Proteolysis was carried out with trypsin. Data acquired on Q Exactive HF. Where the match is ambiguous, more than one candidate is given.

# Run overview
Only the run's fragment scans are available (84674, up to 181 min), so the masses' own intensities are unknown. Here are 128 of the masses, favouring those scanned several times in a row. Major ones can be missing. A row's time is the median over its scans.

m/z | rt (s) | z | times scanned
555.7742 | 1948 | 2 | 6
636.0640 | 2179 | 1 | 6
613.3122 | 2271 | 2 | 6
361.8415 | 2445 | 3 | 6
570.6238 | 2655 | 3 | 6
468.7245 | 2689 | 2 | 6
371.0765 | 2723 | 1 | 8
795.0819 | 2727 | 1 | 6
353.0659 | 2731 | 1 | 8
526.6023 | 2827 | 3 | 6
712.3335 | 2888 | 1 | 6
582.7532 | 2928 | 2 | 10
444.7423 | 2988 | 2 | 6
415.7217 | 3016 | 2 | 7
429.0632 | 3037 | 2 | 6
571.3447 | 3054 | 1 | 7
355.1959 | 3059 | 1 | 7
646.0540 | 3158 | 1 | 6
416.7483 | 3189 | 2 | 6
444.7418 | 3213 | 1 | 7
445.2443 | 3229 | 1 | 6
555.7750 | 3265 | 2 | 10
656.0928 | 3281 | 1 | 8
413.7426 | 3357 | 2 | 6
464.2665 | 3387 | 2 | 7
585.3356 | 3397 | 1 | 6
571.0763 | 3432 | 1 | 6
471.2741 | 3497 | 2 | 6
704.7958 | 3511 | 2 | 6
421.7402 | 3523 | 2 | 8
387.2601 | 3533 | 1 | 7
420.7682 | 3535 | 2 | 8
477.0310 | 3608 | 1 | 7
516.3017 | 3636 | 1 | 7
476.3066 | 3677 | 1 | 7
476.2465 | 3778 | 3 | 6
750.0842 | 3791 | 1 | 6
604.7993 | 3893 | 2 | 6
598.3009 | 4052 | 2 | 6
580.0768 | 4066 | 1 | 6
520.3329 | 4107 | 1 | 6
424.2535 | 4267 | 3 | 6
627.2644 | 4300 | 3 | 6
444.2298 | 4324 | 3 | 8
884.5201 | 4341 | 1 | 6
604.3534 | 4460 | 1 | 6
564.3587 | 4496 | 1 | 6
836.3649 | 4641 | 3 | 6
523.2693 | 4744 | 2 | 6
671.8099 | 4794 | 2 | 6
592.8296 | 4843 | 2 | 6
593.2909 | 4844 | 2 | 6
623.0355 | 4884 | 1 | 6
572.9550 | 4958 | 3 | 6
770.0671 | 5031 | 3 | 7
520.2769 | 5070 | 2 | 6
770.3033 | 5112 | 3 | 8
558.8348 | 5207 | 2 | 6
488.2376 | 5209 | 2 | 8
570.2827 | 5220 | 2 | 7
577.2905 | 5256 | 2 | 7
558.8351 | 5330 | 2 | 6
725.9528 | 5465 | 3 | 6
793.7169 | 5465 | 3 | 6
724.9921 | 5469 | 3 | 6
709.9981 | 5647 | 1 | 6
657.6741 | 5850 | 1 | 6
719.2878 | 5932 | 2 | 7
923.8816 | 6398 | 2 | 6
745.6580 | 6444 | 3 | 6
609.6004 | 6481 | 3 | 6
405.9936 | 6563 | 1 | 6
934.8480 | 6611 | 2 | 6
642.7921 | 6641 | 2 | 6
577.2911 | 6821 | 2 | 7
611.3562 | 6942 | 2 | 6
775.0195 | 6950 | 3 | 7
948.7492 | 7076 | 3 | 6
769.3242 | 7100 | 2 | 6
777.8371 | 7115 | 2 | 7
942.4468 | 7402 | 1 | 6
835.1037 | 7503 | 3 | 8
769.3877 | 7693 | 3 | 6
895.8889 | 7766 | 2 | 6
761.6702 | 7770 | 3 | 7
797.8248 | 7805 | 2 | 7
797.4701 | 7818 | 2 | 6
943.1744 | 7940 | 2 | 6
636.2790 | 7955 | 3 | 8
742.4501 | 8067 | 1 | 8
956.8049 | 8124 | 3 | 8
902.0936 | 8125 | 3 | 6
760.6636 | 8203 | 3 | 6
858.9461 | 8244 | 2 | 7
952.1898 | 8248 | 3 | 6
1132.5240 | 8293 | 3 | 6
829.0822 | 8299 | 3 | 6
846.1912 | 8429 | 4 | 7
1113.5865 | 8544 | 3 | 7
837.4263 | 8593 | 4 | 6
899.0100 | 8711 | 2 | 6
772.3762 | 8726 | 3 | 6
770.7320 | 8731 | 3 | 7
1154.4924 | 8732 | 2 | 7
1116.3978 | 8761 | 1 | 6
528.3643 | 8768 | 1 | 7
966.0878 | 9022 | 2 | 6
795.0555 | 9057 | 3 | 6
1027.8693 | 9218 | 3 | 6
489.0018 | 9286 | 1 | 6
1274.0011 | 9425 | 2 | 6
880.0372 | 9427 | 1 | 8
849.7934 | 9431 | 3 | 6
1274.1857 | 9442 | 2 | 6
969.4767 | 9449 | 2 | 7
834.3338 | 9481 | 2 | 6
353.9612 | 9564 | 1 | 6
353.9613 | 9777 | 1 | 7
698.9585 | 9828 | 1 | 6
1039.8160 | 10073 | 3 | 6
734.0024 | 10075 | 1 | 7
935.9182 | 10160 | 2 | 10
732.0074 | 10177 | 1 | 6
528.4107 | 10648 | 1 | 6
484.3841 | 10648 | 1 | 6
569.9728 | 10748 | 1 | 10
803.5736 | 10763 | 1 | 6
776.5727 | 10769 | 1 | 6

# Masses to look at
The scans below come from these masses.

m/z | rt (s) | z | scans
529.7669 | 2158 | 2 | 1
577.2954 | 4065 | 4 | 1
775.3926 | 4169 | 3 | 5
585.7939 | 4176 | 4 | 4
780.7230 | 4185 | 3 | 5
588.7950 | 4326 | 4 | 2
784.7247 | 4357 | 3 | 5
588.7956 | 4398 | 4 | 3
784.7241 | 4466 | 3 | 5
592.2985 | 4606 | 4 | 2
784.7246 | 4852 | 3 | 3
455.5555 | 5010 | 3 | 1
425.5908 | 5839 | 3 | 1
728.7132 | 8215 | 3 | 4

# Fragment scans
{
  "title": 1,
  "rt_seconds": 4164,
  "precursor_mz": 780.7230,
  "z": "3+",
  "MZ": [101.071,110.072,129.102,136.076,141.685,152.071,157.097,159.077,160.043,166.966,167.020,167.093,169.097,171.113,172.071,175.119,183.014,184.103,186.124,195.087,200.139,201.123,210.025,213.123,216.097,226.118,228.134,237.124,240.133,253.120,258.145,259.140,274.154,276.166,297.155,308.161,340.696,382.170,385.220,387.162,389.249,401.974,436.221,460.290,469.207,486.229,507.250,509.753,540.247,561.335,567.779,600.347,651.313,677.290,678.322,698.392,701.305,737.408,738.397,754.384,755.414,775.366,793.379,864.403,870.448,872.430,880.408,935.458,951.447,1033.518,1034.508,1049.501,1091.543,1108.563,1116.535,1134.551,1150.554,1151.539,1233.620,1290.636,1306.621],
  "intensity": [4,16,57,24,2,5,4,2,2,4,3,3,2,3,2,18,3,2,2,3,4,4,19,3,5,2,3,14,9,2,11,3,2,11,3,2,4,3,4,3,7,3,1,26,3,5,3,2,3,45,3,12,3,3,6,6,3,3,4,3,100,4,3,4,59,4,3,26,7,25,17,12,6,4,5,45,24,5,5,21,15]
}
Peak labels: nothing assigned
Candidates, best first: no confident match

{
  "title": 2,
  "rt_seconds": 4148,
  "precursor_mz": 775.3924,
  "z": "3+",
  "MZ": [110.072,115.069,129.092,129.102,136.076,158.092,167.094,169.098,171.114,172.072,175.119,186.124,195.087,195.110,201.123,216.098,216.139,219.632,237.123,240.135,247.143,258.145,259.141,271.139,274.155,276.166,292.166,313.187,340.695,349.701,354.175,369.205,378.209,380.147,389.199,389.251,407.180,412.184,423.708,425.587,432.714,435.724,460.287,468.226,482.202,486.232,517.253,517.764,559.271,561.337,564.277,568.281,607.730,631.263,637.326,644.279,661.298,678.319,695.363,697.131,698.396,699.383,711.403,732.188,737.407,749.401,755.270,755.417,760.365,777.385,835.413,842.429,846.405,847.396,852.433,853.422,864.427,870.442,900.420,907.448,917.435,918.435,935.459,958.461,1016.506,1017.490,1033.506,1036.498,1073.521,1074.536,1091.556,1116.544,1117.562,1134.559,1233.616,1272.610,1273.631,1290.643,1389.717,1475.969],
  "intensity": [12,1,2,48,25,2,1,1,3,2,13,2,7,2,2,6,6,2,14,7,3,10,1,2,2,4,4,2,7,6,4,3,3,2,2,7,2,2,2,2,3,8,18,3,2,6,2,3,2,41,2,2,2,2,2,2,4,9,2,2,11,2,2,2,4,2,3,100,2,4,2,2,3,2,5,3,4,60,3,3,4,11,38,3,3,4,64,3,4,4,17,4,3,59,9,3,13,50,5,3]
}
Peak labels: y(1) +R 175.119 | y(2) +T 276.166 | y(3) +L 389.251 | y(4) +A 460.287 | y(5) +T 561.337 | y(6) +H 698.396 | y(6)^2 349.701 | y(7) +G 755.417 | y(7)^2 378.209 | y(8) +D 870.442 | y(8)^2 435.724 | y(9) +Y 1033.506 | y(9)^2 517.253 | y(10) +T 1134.559 | y(11) +V 1233.616 | y(12) +G 1290.643 | y(13) +V 1389.717 | y(13)^2 695.363 | b(2) +KY 292.166 | b(5) +SQG 564.277 | b(6) +N 678.319 | b(7) +V 777.385 | b(7)^2 389.199 | b(8) +S 864.427 | b(8)^2 432.714 | b(9) +A 935.459 | b(9)^2 468.226 | b(10)^2 +V 517.764 | b(11) +G 1091.556 | y(1)-NH3 158.092 | y(2)-NH3 259.141 | y(3)-H2O^2 186.124 | y(6)-H2O^2 340.695 | y(7)-H2O 737.407 | y(7)-H2O^2 369.205 | y(8)-H2O 852.433 | y(8)-NH3 853.422 | y(10)-H2O 1116.544 | y(10)-NH3^2 559.271 | b(2)-H2O 274.155 | b(6)-NH3 661.298 | b(7)-NH3 760.365 | b(8)-H2O 846.405 | b(8)-NH3 847.396 | b(8)-H2O^2 423.708 | b(9)-H2O 917.435 | b(9)-NH3 918.435 | b(10)-H2O 1016.506 | b(10)-NH3 1017.490 | b(13)-H2O^2 637.326 | internal-GH-CO 167.094 | internal-AV 171.114 | internal-GN 172.072 | internal-GH 195.087 | internal-VT 201.123 | internal-SQ 216.098 | internal-VSA-H2O 240.135 | internal-VSA 258.145 | internal-GNV 271.139 | internal-TYD 380.147 | imm. H 110.072 | imm. Y 136.076
Candidates, best first: {"KYSQGNVSAVGVTYDGHTALTR": 0.99}

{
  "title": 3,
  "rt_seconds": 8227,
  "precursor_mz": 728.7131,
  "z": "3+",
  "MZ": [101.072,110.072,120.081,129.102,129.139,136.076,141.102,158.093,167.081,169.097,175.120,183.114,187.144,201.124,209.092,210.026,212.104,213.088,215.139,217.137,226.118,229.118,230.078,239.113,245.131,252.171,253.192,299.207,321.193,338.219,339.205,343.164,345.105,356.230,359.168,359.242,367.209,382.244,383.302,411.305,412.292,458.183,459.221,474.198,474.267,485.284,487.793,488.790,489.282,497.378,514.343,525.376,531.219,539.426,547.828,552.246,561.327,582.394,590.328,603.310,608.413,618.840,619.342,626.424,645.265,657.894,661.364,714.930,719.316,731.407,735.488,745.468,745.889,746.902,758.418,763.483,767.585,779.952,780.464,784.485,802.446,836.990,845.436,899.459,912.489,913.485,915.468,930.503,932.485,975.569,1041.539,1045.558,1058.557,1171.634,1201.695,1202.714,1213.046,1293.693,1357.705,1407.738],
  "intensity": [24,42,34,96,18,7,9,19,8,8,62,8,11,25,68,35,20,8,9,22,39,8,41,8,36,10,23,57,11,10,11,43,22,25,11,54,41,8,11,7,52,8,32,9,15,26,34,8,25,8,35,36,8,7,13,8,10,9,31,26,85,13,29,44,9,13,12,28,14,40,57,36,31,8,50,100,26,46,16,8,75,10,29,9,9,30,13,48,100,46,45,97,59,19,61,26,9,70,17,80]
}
Peak labels: y(1) +R 175.120 | y(3) +LA 359.242 | y(4) +D 474.267 | y(5) +E 603.310 | y(6) +K 731.407 | y(7) +A 802.446 | y(8) +Q 930.503 | y(9) +Q 1058.557 | y(10) +L 1171.634 | y(12) +DA 1357.705 | b(3) +NKL 356.230 | y(1)-NH3 158.093 | y(8)-H2O 912.489 | y(8)-NH3 913.485 | y(9)-NH3 1041.539 | b(2)-NH3 226.118 | b(3)-H2O 338.219 | b(3)-NH3 339.205 | internal-LND 343.164 | imm. Q 101.072
Candidates, best first: {"NKLNDLEDALQQAKEDLAR": 0.99}

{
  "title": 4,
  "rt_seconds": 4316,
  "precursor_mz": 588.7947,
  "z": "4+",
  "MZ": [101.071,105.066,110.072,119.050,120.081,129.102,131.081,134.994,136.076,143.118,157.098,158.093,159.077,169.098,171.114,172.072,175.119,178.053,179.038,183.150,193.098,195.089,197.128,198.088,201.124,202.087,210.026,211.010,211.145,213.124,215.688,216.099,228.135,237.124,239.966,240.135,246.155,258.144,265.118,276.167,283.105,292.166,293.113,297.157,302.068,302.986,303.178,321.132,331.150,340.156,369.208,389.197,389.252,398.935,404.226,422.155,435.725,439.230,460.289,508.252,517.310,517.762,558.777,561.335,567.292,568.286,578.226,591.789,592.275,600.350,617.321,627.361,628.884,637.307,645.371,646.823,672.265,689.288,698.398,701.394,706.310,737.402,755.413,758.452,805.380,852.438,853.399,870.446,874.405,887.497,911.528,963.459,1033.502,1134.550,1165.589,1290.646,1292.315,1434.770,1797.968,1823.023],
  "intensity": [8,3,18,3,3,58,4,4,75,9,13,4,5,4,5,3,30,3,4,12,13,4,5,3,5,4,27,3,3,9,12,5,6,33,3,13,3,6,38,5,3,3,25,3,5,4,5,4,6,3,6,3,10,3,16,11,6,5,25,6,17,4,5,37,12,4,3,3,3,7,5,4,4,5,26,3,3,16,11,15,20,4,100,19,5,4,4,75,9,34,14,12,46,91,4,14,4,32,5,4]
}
Compared with scan 2, this peptide measures about 27.99 Da heavier. Recurring here: scan 2's y(5), y(6), y(7), y(8), y(8)^2, y(9), y(10) and y(12). Moved by the same mass: scan 2's b(5) to 592.275, b(6) to 706.310, b(7) to 805.380, b(9) to 963.459.
Peak labels: y(1) +R 175.119 | y(2) +T 276.167 | y(3) +L 389.252 | y(4) +A 460.289 | y(5) +T 561.335 | y(6) +H 698.398 | y(7) +G 755.413 | y(8) +D 870.446 | y(8)^2 435.725 | y(9) +Y 1033.502 | y(10) +T 1134.550 | y(11)^2 +V 617.321 | y(12) +G 1290.646 | b(2) +KY 292.166 | b(5) +S[+27.9949]QG 592.275 | b(6) +N 706.310 | b(7) +V 805.380 | b(9) +SA 963.459 | y(1)-NH3 158.093 | y(7)-H2O 737.402 | y(7)-H2O^2 369.208 | y(8)-H2O 852.438 | y(9)-H2O^2 508.252 | y(10)-H2O^2 558.777 | y(12)-NH3^2 637.307 | b(6)-NH3 689.288 | b(8)-H2O 874.405 | internal-VG-CO 129.102 | internal-SA-CO 131.081 | internal-AV-CO 143.118 | internal-VG 157.098 | internal-SA 159.077 | internal-AV 171.114 | internal-GN 172.072 | internal-GH 195.089 | internal-VT 201.124 | internal-AVG 228.135 | internal-TY-CO 237.124 | internal-VSA-H2O 240.135 | internal-VSA 258.144 | internal-TY 265.118 | imm. Q 101.071 | imm. H 110.072 | imm. Y 136.076
Candidates, best first: {"KYS[+27.9949]QGNVSAVGVTYDGHTALTR": 0.80, "[+27.9949]-KYSQGNVSAVGVTYDGHTALTR": 0.05}

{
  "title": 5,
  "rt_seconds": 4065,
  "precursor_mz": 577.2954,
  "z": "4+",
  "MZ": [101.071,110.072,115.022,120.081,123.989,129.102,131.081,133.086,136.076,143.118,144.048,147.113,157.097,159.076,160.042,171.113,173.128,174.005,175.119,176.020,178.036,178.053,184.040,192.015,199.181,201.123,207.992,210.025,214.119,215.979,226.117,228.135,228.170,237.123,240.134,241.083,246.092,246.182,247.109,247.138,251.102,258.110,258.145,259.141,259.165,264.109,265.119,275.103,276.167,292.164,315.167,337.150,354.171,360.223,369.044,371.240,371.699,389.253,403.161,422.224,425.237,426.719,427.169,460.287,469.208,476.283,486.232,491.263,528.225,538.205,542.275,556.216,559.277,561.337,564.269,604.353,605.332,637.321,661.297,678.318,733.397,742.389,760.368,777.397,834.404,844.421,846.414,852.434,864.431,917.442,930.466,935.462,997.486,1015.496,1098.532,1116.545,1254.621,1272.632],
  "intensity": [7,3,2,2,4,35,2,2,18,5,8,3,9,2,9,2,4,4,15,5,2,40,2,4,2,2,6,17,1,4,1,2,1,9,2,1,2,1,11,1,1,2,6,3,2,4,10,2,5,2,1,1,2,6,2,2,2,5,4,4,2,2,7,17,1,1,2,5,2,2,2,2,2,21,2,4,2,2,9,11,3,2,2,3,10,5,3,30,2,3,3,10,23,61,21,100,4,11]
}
Against scan 2, the neutral mass is about 18.00 Da lighter. Recurring here: that scan's b(7), b(8), b(9), y(1), y(2), y(3), y(4) and y(5). Moved by the same mass, divided by the ion's charge: that scan's y(8) to 852.434, y(8)^2 to 426.719, y(9) to 1015.496, y(10) to 1116.545, y(12) to 1272.632.
Peak labels: y(1) +R 175.119 | y(2) +T 276.167 | y(3) +L 389.253 | y(4) +A 460.287 | y(5) +T 561.337 | y(8) +D[-18.0106]GH 852.434 | y(8)^2 426.719 | y(9) +Y 1015.496 | y(10) +T 1116.545 | y(12) +GV 1272.632 | b(2) +KY 292.164 | b(6) 678.318 | b(7) +V 777.397 | b(8) +S 864.431 | b(9) +A 935.462 | y(2)-NH3 259.141 | y(3)-H2O 371.240 | y(9)-H2O 997.486 | y(10)-H2O 1098.532 | y(12)-H2O 1254.621 | b(6)-NH3 661.297 | b(7)-NH3 760.368 | b(8)-H2O 846.414 | b(9)-H2O 917.442 | b(13)-H2O^2 637.321 | internal-VG-CO 129.102 | internal-SA-CO 131.081 | internal-AV-CO 143.118 | internal-VG 157.097 | internal-SA 159.076 | internal-AV 171.113 | internal-VT-CO 173.128 | internal-VT 201.123 | internal-NV 214.119 | internal-AVG 228.135 | internal-TY-CO 237.123 | internal-VSA-H2O 240.134 | internal-TY-H2O 247.109 | internal-YS 251.102 | internal-VSA 258.145 | internal-TY 265.119 | internal-SAVG 315.167 | imm. Q 101.071 | imm. H 110.072 | imm. Y 136.076
Candidates, best first: {"KYSQGNVSAVGVTYD[-18.0106]GHTALTR": 0.85}

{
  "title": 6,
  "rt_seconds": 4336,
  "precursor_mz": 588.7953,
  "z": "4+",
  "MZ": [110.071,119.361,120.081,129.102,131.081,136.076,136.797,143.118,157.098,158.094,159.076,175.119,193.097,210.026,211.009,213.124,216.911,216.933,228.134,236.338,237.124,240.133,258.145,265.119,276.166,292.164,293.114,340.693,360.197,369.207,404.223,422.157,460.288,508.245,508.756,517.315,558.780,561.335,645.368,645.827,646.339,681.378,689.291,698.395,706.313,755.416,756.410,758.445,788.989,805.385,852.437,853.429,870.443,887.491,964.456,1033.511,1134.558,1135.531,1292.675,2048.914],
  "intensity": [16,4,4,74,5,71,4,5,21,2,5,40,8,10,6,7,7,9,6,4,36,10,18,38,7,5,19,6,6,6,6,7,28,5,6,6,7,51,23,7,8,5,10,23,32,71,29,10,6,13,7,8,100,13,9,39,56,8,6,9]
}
Against scan 2, this peptide measures about 28.00 Da heavier. Shared peaks include that scan's y(2), y(4), y(5), y(6), y(7), y(8), y(9) and y(10). Shifted by that mass: that scan's b(6) to 706.313, b(7) to 805.385.
Peak labels: y(1) +R 175.119 | y(2) +T 276.166 | y(4) +AL 460.288 | y(5) +T 561.335 | y(6) +H 698.395 | y(7) +G 755.416 | y(8) +D 870.443 | y(9) +Y 1033.511 | y(10) +T 1134.558 | y(12)^2 +GV 645.827 | b(2) +KY 292.164 | b(6) 706.313 | b(7) +V 805.385 | y(1)-NH3 158.094 | y(6)-H2O^2 340.693 | y(7)-H2O^2 369.207 | y(8)-H2O 852.437 | y(10)-H2O^2 558.780 | b(6)-NH3 689.291 | internal-VG-CO 129.102 | internal-SA-CO 131.081 | internal-VG 157.098 | internal-SA 159.076 | internal-AVG 228.134 | internal-TY-CO 237.124 | internal-VSA-H2O 240.133 | internal-VSA 258.145 | internal-TY 265.119 | imm. H 110.071 | imm. Y 136.076
Candidates, best first: {"KYS[+27.9949]QGNVSAVGVTYDGHTALTR": 0.65, "[+27.9949]-KYSQGNVSAVGVTYDGHTALTR": 0.15}

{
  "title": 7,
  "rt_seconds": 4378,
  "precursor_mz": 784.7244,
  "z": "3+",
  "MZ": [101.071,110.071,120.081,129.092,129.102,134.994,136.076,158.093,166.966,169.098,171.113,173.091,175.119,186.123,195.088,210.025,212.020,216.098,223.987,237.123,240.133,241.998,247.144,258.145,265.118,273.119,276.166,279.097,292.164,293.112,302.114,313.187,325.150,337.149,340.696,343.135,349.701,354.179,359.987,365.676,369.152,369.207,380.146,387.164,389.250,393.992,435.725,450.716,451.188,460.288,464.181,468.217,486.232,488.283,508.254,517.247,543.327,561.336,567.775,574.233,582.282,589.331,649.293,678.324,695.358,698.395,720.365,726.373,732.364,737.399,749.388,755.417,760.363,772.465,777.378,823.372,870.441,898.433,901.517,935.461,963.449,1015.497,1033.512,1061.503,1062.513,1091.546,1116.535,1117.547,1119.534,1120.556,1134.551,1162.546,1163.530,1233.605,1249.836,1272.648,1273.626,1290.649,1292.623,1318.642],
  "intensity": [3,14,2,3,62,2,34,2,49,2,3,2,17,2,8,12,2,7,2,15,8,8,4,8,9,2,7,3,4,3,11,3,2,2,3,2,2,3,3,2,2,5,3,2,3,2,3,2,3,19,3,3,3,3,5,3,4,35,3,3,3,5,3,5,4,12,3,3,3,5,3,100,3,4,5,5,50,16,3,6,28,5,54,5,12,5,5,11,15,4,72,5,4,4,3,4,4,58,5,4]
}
Relative to scan 2, this peptide measures about 28.00 Da heavier. The peaks in common include that scan's y(8), y(8)^2, y(9), y(9)^2, y(10), y(11), y(12) and y(13)^2. Moved by the same mass: that scan's b(9) to 963.449, b(11) to 1119.534.
Peak labels: y(1) +R 175.119 | y(2) +T 276.166 | y(3) +L 389.250 | y(4) +A 460.288 | y(5) +T 561.336 | y(6) +H 698.395 | y(6)^2 349.701 | y(7) +G 755.417 | y(8) +D 870.441 | y(8)^2 435.725 | y(9) +Y 1033.512 | y(9)^2 517.247 | y(10) +T 1134.551 | y(10)^2 567.775 | y(11) +V 1233.605 | y(12) +G 1290.649 | y(13)^2 +V 695.358 | b(2) +KY 292.164 | b(6) 678.324 | b(7) +V 777.378 | b(9) +S[+27.9949]A 963.449 | b(10) +V 1062.513 | b(11) +G 1119.534 | y(1)-NH3 158.093 | y(3)-H2O^2 186.123 | y(5)-H2O 543.327 | y(6)-H2O^2 340.696 | y(7)-H2O 737.399 | y(7)-H2O^2 369.207 | y(9)-H2O 1015.497 | y(9)-H2O^2 508.254 | y(10)-H2O 1116.535 | y(10)-NH3 1117.547 | y(12)-H2O 1272.648 | y(12)-NH3 1273.626 | b(7)-NH3 760.363 | a(7) 749.388 | a(9) 935.461 | a(11) 1091.546 | internal-AV 171.113 | internal-TA 173.091 | internal-GH 195.088 | internal-SQ 216.098 | internal-TY-CO 237.123 | internal-GVT-H2O 240.133 | internal-GVT 258.145 | internal-TY 265.118 | internal-SQG 273.119 | internal-YD 279.097 | internal-TYD 380.146 | internal-SQGN 387.164 | imm. Q 101.071 | imm. H 110.071 | imm. Y 136.076
Candidates, best first: {"KYSQGNVS[+27.9949]AVGVTYDGHTALTR": 0.85}

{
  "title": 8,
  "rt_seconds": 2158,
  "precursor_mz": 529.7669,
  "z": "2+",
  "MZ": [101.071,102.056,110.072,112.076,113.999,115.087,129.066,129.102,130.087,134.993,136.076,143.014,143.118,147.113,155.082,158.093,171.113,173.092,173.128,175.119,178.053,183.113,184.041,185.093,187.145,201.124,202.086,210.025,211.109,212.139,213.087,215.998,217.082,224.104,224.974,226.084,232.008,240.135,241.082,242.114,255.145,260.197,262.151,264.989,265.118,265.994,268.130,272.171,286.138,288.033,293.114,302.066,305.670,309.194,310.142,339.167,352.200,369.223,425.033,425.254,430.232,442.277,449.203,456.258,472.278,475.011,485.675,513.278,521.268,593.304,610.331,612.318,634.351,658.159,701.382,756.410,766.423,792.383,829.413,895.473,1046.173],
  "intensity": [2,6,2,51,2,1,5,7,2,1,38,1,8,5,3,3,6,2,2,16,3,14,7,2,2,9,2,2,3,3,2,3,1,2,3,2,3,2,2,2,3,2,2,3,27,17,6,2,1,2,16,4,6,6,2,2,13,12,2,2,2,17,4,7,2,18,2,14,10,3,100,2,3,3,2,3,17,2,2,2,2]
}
Peak labels: y(1) +R 175.119 | y(2) +P 272.171 | y(3) +P 369.223 | y(4) +S 456.258 | y(5) +G 513.278 | y(6) +P 610.331 | y(6)^2 305.670 | y(7) +K[+27.9949] 766.423 | y(8) +E 895.473 | b(2) +YE 293.114 | b(3) +K[+27.9949] 449.203 | y(1)-NH3 158.093 | y(2)-NH3 255.145 | y(3)-NH3 352.200 | y(6)-NH3 593.304 | a(2) 265.118 | internal-PG 155.082 | internal-SP 185.093 | internal-PGS-H2O 224.104 | internal-PGS 242.114 | internal-EK[+27.9949]-H2O 268.130 | internal-EK[+27.9949] 286.138 | internal-PGSP 339.167 | imm. E 102.056 | imm. Y 136.076
Candidates, best first: {"YEK[+27.9949]PGSPPR": 0.90}

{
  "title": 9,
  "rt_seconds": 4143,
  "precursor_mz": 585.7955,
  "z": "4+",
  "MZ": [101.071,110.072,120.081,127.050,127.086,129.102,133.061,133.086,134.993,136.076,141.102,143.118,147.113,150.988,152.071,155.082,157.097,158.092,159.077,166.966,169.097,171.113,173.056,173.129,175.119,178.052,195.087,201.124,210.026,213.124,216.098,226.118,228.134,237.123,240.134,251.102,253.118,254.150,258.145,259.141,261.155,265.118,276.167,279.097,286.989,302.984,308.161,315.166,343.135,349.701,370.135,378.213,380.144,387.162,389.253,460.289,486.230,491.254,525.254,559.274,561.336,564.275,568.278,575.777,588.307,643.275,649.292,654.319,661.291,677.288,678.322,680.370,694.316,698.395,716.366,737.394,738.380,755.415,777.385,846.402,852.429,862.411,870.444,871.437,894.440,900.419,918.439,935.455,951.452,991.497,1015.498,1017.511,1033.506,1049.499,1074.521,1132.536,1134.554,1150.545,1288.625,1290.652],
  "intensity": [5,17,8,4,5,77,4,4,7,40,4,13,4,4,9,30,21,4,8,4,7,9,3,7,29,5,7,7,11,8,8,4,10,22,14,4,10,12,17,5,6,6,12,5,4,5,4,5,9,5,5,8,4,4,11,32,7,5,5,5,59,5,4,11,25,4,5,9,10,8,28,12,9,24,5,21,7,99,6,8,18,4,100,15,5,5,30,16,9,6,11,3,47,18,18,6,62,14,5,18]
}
Peak labels: nothing assigned
Candidates, best first: unknown

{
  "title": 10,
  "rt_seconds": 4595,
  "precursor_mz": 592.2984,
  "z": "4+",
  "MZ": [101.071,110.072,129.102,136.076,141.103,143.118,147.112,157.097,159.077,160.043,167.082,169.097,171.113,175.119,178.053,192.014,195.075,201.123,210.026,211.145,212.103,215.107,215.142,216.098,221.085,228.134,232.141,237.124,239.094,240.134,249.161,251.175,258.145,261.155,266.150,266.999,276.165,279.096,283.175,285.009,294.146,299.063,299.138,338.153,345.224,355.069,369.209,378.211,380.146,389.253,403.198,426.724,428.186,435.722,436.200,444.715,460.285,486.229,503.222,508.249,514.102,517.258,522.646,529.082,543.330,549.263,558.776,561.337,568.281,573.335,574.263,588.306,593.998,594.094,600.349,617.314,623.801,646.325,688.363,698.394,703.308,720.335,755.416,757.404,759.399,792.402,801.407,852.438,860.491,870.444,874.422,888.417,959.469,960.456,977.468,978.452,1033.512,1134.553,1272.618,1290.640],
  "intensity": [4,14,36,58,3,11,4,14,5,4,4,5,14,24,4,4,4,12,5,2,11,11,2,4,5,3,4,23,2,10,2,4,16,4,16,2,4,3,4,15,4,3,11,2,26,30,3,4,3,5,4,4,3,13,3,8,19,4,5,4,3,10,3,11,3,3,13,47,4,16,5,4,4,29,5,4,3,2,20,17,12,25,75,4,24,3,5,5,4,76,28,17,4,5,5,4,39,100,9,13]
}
Against scan 2, this peptide measures about 42.01 Da heavier. Recurring here: that scan's y(7), y(7)^2, y(8), y(8)^2, y(9), y(9)^2, y(10) and y(12). Shifted by that mass: scan 2's b(6) to 720.335, b(9) to 977.468.
Peak labels: y(1) +R 175.119 | y(2) +T 276.165 | y(3) +L 389.253 | y(4) +A 460.285 | y(5) +T 561.337 | y(6) +H 698.394 | y(7) +G 755.416 | y(7)^2 378.211 | y(8) +D 870.444 | y(8)^2 435.722 | y(9) +Y 1033.512 | y(9)^2 517.258 | y(10) +T 1134.553 | y(11)^2 +V 617.314 | y(12) +G 1290.640 | b(1) +[+42.0106]-K 171.113 | b(4) +YSQ 549.263 | b(6) +GN 720.335 | b(9) +VSA 977.468 | y(5)-H2O 543.330 | y(7)-H2O^2 369.209 | y(8)-H2O 852.438 | y(8)-H2O^2 426.724 | y(9)-H2O^2 508.249 | y(12)-H2O 1272.618 | b(2)-NH3^2 159.077 | b(3)-H2O 403.198 | b(6)-NH3 703.308 | b(8)-H2O 888.417 | b(8)-H2O^2 444.715 | b(9)-H2O 959.469 | b(9)-NH3 960.456 | b(11)-NH3^2 558.776 | a(1) 143.118 | internal-VG-CO 129.102 | internal-VG 157.097 | internal-VT 201.123 | internal-SQ 216.098 | internal-AVG 228.134 | internal-VSA-H2O 240.134 | internal-VSA 258.145 | internal-YD 279.096 | internal-TYD 380.146 | imm. Q 101.071 | imm. H 110.072 | imm. Y 136.076
Candidates, best first: {"[+42.0106]-KYSQGNVSAVGVTYDGHTALTR": 0.80}

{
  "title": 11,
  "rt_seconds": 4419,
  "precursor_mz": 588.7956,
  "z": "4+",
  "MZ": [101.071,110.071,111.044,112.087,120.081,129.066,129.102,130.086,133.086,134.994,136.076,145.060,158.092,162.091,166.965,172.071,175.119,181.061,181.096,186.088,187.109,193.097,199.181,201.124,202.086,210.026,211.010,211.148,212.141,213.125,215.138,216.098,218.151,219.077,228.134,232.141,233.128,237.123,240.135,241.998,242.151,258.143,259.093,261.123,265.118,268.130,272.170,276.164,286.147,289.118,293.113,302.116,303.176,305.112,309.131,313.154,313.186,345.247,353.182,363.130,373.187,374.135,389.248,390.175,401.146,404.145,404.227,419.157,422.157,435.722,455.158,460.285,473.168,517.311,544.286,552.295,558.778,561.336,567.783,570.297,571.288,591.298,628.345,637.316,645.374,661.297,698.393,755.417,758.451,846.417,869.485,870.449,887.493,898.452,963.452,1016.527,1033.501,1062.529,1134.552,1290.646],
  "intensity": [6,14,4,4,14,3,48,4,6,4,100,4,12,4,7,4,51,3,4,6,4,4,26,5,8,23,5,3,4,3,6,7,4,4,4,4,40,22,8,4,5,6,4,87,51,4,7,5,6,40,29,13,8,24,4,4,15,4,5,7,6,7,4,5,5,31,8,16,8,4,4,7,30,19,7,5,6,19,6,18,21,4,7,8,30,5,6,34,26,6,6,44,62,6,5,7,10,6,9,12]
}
The same neutral mass as scan 7, at another charge. Shared peaks include that scan's y(6), y(7), y(8), y(8)^2, y(9), y(10), y(10)^2 and y(12).
Peak labels: y(1) +R 175.119 | y(2) +T 276.164 | y(3) +L 389.248 | y(4) +A 460.285 | y(5) +T 561.336 | y(6) +H 698.393 | y(7) +G 755.417 | y(8) +D 870.449 | y(8)^2 435.722 | y(9) +Y 1033.501 | y(10) +T 1134.552 | y(10)^2 567.783 | y(12) +GV 1290.646 | b(9) 963.452 | b(10) +V 1062.529 | y(1)-NH3 158.092 | y(5)-H2O^2 272.170 | y(10)-H2O^2 558.778 | y(12)-NH3^2 637.316 | b(3)-H2O^2 181.096 | b(6)-NH3 661.297 | internal-AVG 228.134 | internal-GVT-H2O 240.135 | internal-GVT 258.143 | imm. Q 101.071 | imm. H 110.071 | imm. R-NH3 112.087 | imm. Y 136.076
Candidates, best first: {"KYSQGNVS[+27.9949]AVGVTYDGHTALTR": 0.55, "KYS[+27.9949]QGNVSAVGVTYDGHTALTR": 0.15, "K[+27.9949]YSQGNVSAVGVTYDGHTALTR": 0.10}

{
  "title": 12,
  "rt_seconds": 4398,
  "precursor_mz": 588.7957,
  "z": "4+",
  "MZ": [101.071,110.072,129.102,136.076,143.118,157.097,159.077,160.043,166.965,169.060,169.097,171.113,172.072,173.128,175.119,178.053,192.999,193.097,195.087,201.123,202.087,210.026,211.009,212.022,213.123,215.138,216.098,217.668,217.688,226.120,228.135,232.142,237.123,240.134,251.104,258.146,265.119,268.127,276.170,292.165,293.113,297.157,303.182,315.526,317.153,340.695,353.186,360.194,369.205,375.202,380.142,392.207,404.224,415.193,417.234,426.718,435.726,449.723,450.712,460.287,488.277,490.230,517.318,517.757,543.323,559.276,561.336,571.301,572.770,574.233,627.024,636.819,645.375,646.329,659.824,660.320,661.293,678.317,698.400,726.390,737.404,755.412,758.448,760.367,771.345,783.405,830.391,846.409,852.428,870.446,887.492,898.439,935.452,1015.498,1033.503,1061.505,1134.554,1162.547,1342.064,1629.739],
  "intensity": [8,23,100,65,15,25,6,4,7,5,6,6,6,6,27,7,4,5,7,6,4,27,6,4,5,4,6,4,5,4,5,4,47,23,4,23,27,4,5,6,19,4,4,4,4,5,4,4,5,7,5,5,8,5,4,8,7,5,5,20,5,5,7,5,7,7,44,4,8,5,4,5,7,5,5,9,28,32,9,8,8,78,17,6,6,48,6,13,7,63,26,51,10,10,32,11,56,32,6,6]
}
The same neutral mass as scan 7, at another charge and at about the same time. A modification may sit on another residue here, which would move the fragments between the two sites. Shared peaks include scan 7's y(2), y(4), y(5), y(6), y(7), y(8), y(8)^2 and y(9).
Peak labels: y(1) +R 175.119 | y(2) +T 276.170 | y(4) +AL 460.287 | y(5) +T 561.336 | y(6) +H 698.400 | y(7) +G 755.412 | y(8) +D 870.446 | y(8)^2 435.726 | y(9) +Y 1033.503 | y(10) +T[+27.9949] 1162.547 | y(12)^2 +GV 659.824 | b(2) +KY 292.165 | b(6) 678.317 | b(9) +VSA 935.452 | b(10)^2 +V 517.757 | y(5)-H2O 543.323 | y(6)-H2O^2 340.695 | y(7)-H2O 737.404 | y(7)-H2O^2 369.205 | y(8)-H2O 852.428 | y(8)-H2O^2 426.718 | y(9)-H2O 1015.498 | y(10)-H2O^2 572.770 | b(4)-NH3 490.230 | b(6)-H2O 660.320 | b(6)-NH3 661.293 | b(7)-NH3 760.367 | b(8)-H2O 846.409 | internal-VG-CO 129.102 | internal-AV-CO 143.118 | internal-VG 157.097 | internal-SA 159.077 | internal-AV 171.113 | internal-GN 172.072 | internal-GH 195.087 | internal-LT 215.138 | internal-SQ 216.098 | internal-AVG 228.135 | internal-VSA-H2O 240.134 | internal-YS 251.104 | internal-VSA 258.146 | internal-T[+27.9949]Y-CO 265.119 | internal-T[+27.9949]Y 293.113 | imm. Q 101.071 | imm. H 110.072 | imm. Y 136.076
Candidates, best first: {"KYSQGNVSAVGVT[+27.9949]YDGHTALTR": 0.85}

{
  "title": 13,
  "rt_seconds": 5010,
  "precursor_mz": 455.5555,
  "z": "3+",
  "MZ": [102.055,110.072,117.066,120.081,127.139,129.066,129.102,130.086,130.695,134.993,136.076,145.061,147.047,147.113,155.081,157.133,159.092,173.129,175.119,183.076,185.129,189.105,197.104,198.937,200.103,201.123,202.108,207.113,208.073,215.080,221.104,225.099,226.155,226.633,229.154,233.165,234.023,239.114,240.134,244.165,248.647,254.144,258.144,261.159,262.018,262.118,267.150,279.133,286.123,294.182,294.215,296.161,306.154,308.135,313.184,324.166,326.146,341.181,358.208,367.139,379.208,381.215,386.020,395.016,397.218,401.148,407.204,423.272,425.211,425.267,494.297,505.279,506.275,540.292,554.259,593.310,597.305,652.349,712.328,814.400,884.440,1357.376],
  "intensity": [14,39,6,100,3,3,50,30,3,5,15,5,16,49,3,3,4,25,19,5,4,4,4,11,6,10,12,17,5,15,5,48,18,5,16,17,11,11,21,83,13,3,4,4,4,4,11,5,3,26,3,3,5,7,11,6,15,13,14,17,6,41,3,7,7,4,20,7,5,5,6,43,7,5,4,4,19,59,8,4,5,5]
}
Peak labels: y(1) +K 147.113 | y(2) +F 294.182 | y(3) +S 381.215 | y(4) +L 494.297 | y(5) +C 597.305 | y(6) +D 712.328 | b(3) +VSH 324.166 | b(4) +T 425.211 | y(1)-H2O 129.102 | y(1)-NH3 130.086 | b(3)-H2O 306.154 | b(4)-H2O 407.204 | b(5)-H2O 506.275 | a(4) 397.218 | internal-SHT-H2O 308.135 | internal-SHT 326.146 | imm. E 102.055 | imm. H 110.072 | imm. F 120.081
Candidates, best first: {"VSHTVEDCLSFK": 0.90}

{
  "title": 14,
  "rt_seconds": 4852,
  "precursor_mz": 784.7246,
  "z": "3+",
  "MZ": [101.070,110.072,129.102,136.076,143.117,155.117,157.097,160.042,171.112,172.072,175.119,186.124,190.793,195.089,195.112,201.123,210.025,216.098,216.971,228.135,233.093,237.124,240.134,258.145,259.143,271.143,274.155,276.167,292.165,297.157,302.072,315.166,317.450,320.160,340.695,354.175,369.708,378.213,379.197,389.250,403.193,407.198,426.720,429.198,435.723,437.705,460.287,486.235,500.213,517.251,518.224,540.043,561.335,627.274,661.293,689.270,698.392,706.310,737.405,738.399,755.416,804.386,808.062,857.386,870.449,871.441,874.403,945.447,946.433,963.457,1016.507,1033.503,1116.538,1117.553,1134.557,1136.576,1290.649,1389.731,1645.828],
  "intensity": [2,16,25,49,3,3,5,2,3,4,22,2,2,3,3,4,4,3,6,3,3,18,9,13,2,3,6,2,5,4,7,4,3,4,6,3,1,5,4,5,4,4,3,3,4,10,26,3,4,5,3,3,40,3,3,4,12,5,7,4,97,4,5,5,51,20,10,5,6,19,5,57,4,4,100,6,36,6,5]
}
Peak labels: y(1) +R 175.119 | y(2) +T 276.167 | y(3) +L 389.250 | y(4) +A 460.287 | y(5) +T 561.335 | y(6) +H 698.392 | y(7) +G 755.416 | y(7)^2 378.213 | y(8) +D 870.449 | y(8)^2 435.723 | y(9) +Y 1033.503 | y(9)^2 517.251 | y(10) +T 1134.557 | y(12) +GV 1290.649 | y(13) +V 1389.731 | b(1) +[+27.9949]-K 157.097 | b(2) +Y 320.160 | b(3) +S 407.198 | b(6) +QGN 706.310 | b(7)^2 +V 403.193 | b(9) +SA 963.457 | y(2)-NH3 259.143 | y(3)-H2O^2 186.124 | y(6)-H2O^2 340.695 | y(7)-H2O 737.405 | y(7)-NH3 738.399 | y(8)-H2O^2 426.720 | y(10)-H2O 1116.538 | b(4)-NH3 518.224 | b(8)-H2O 874.403 | b(8)-H2O^2 437.705 | b(9)-H2O 945.447 | b(9)-NH3 946.433 | a(1) 129.102 | a(2) 292.165 | a(3) 379.197 | internal-AV-CO 143.117 | internal-AV 171.112 | internal-GN 172.072 | internal-GH 195.089 | internal-VT 201.123 | internal-SQ 216.098 | internal-AVG 228.135 | internal-VSA-H2O 240.134 | internal-VSA 258.145 | internal-GNV 271.143 | internal-SAVG 315.166 | imm. Q 101.070 | imm. H 110.072 | imm. Y 136.076
Candidates, best first: {"[+27.9949]-KYSQGNVSAVGVTYDGHTALTR": 0.50, "KYS[+27.9949]QGNVSAVGVTYDGHTALTR": 0.30, "KYSQGNVS[+27.9949]AVGVTYDGHTALTR": 0.10}

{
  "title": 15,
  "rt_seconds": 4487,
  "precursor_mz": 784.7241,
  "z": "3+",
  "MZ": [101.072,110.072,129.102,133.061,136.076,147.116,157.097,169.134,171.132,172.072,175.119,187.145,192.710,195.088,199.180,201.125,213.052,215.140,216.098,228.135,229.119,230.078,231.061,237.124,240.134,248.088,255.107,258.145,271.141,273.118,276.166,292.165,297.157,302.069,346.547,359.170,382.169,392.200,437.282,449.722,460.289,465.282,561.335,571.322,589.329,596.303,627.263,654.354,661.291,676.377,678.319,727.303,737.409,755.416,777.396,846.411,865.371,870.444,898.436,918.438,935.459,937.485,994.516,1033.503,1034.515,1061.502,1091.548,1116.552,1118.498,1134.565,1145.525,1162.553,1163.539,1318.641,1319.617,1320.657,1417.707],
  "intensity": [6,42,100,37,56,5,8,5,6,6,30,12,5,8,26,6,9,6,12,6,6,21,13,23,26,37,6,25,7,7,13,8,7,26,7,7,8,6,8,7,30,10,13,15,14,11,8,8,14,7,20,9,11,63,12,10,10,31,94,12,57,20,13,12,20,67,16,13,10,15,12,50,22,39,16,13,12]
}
Same precursor as scan 7, but 2 min later. A modification may sit on another residue here, which would move the fragments between the two sites. Shared peaks include that scan's b(7), y(1), y(2), y(4), y(5), y(7), y(8) and y(9).
Peak labels: y(1) +R 175.119 | y(2) +T 276.166 | y(4) +AL 460.289 | y(5) +T 561.335 | y(7) +GH 755.416 | y(8) +D 870.444 | y(9) +Y 1033.503 | y(10) +T[+27.9949] 1162.553 | y(12) +GV 1318.641 | y(13) +V 1417.707 | b(2) +KY 292.165 | b(6) 678.319 | b(7) +V 777.396 | b(9) +SA 935.459 | b(10) +V 1034.515 | b(11) +G 1091.548 | y(7)-H2O 737.409 | y(10)-NH3 1145.525 | b(6)-NH3 661.291 | b(8)-H2O 846.411 | b(9)-NH3 918.438 | internal-AVG 228.135 | internal-VSA-H2O 240.134 | internal-SQG-H2O 255.107 | internal-VSA 258.145 | internal-GNV 271.141 | internal-SQG 273.118 | imm. Q 101.072 | imm. H 110.072 | imm. Y 136.076
Candidates, best first: {"KYSQGNVSAVGVT[+27.9949]YDGHTALTR": 0.60}

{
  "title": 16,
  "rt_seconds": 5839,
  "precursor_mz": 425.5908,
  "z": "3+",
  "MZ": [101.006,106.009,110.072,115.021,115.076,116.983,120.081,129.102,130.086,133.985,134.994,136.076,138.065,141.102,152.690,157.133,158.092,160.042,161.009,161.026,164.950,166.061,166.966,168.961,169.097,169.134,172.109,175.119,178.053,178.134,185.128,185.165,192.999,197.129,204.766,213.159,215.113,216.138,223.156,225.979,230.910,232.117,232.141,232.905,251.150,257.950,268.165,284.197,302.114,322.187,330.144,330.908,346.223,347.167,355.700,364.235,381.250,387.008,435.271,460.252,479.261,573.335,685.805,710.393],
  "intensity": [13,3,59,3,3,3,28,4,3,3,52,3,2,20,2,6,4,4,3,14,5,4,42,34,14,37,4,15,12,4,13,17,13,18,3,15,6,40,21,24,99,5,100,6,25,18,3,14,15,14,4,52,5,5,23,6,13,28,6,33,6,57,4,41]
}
Peak labels: y(1) +R 175.119 | y(2) +G 232.141 | y(3) +D 347.167 | y(4) +I 460.252 | y(5) +I 573.335 | y(6) +H 710.393 | y(6)^2 355.700 | b(2) +AP 169.097 | b(3) +V 268.165 | b(4) +I 381.250 | y(1)-NH3 158.092 | y(2)-NH3 215.113 | y(3)-NH3 330.144 | a(2) 141.102 | internal-VIA 284.197 | internal-AIH 322.187 | internal-IHI 364.235 | internal-IAIH 435.271 | internal-HIID 479.261 | imm. H 110.072
Candidates, best first: {"APVIAIHIIDGR": 0.99}

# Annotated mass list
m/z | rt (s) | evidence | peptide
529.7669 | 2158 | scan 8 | YEK[+27.9949]PGSPPR
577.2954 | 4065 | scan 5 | KYSQGNVSAVGVTYD[-18.0106]GHTALTR
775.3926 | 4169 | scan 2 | KYSQGNVSAVGVTYDGHTALTR
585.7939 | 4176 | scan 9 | unknown
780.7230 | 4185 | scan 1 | unknown
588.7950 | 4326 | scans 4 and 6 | KYS[+27.9949]QGNVSAVGVTYDGHTALTR (site uncertain)
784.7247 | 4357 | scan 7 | KYSQGNVS[+27.9949]AVGVTYDGHTALTR
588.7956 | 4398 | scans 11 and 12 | KYSQGNVSAVGVT[+27.9949]YDGHTALTR
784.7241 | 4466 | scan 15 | KYSQGNVSAVGVT[+27.9949]YDGHTALTR (uncertain)
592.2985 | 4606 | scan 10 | [+42.0106]-KYSQGNVSAVGVTYDGHTALTR (uncertain)
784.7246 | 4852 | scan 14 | [+27.9949]-KYSQGNVSAVGVTYDGHTALTR (site uncertain)
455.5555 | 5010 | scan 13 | VSHTVEDCLSFK
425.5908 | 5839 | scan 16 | APVIAIHIIDGR
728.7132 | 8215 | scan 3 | NKLNDLEDALQQAKEDLAR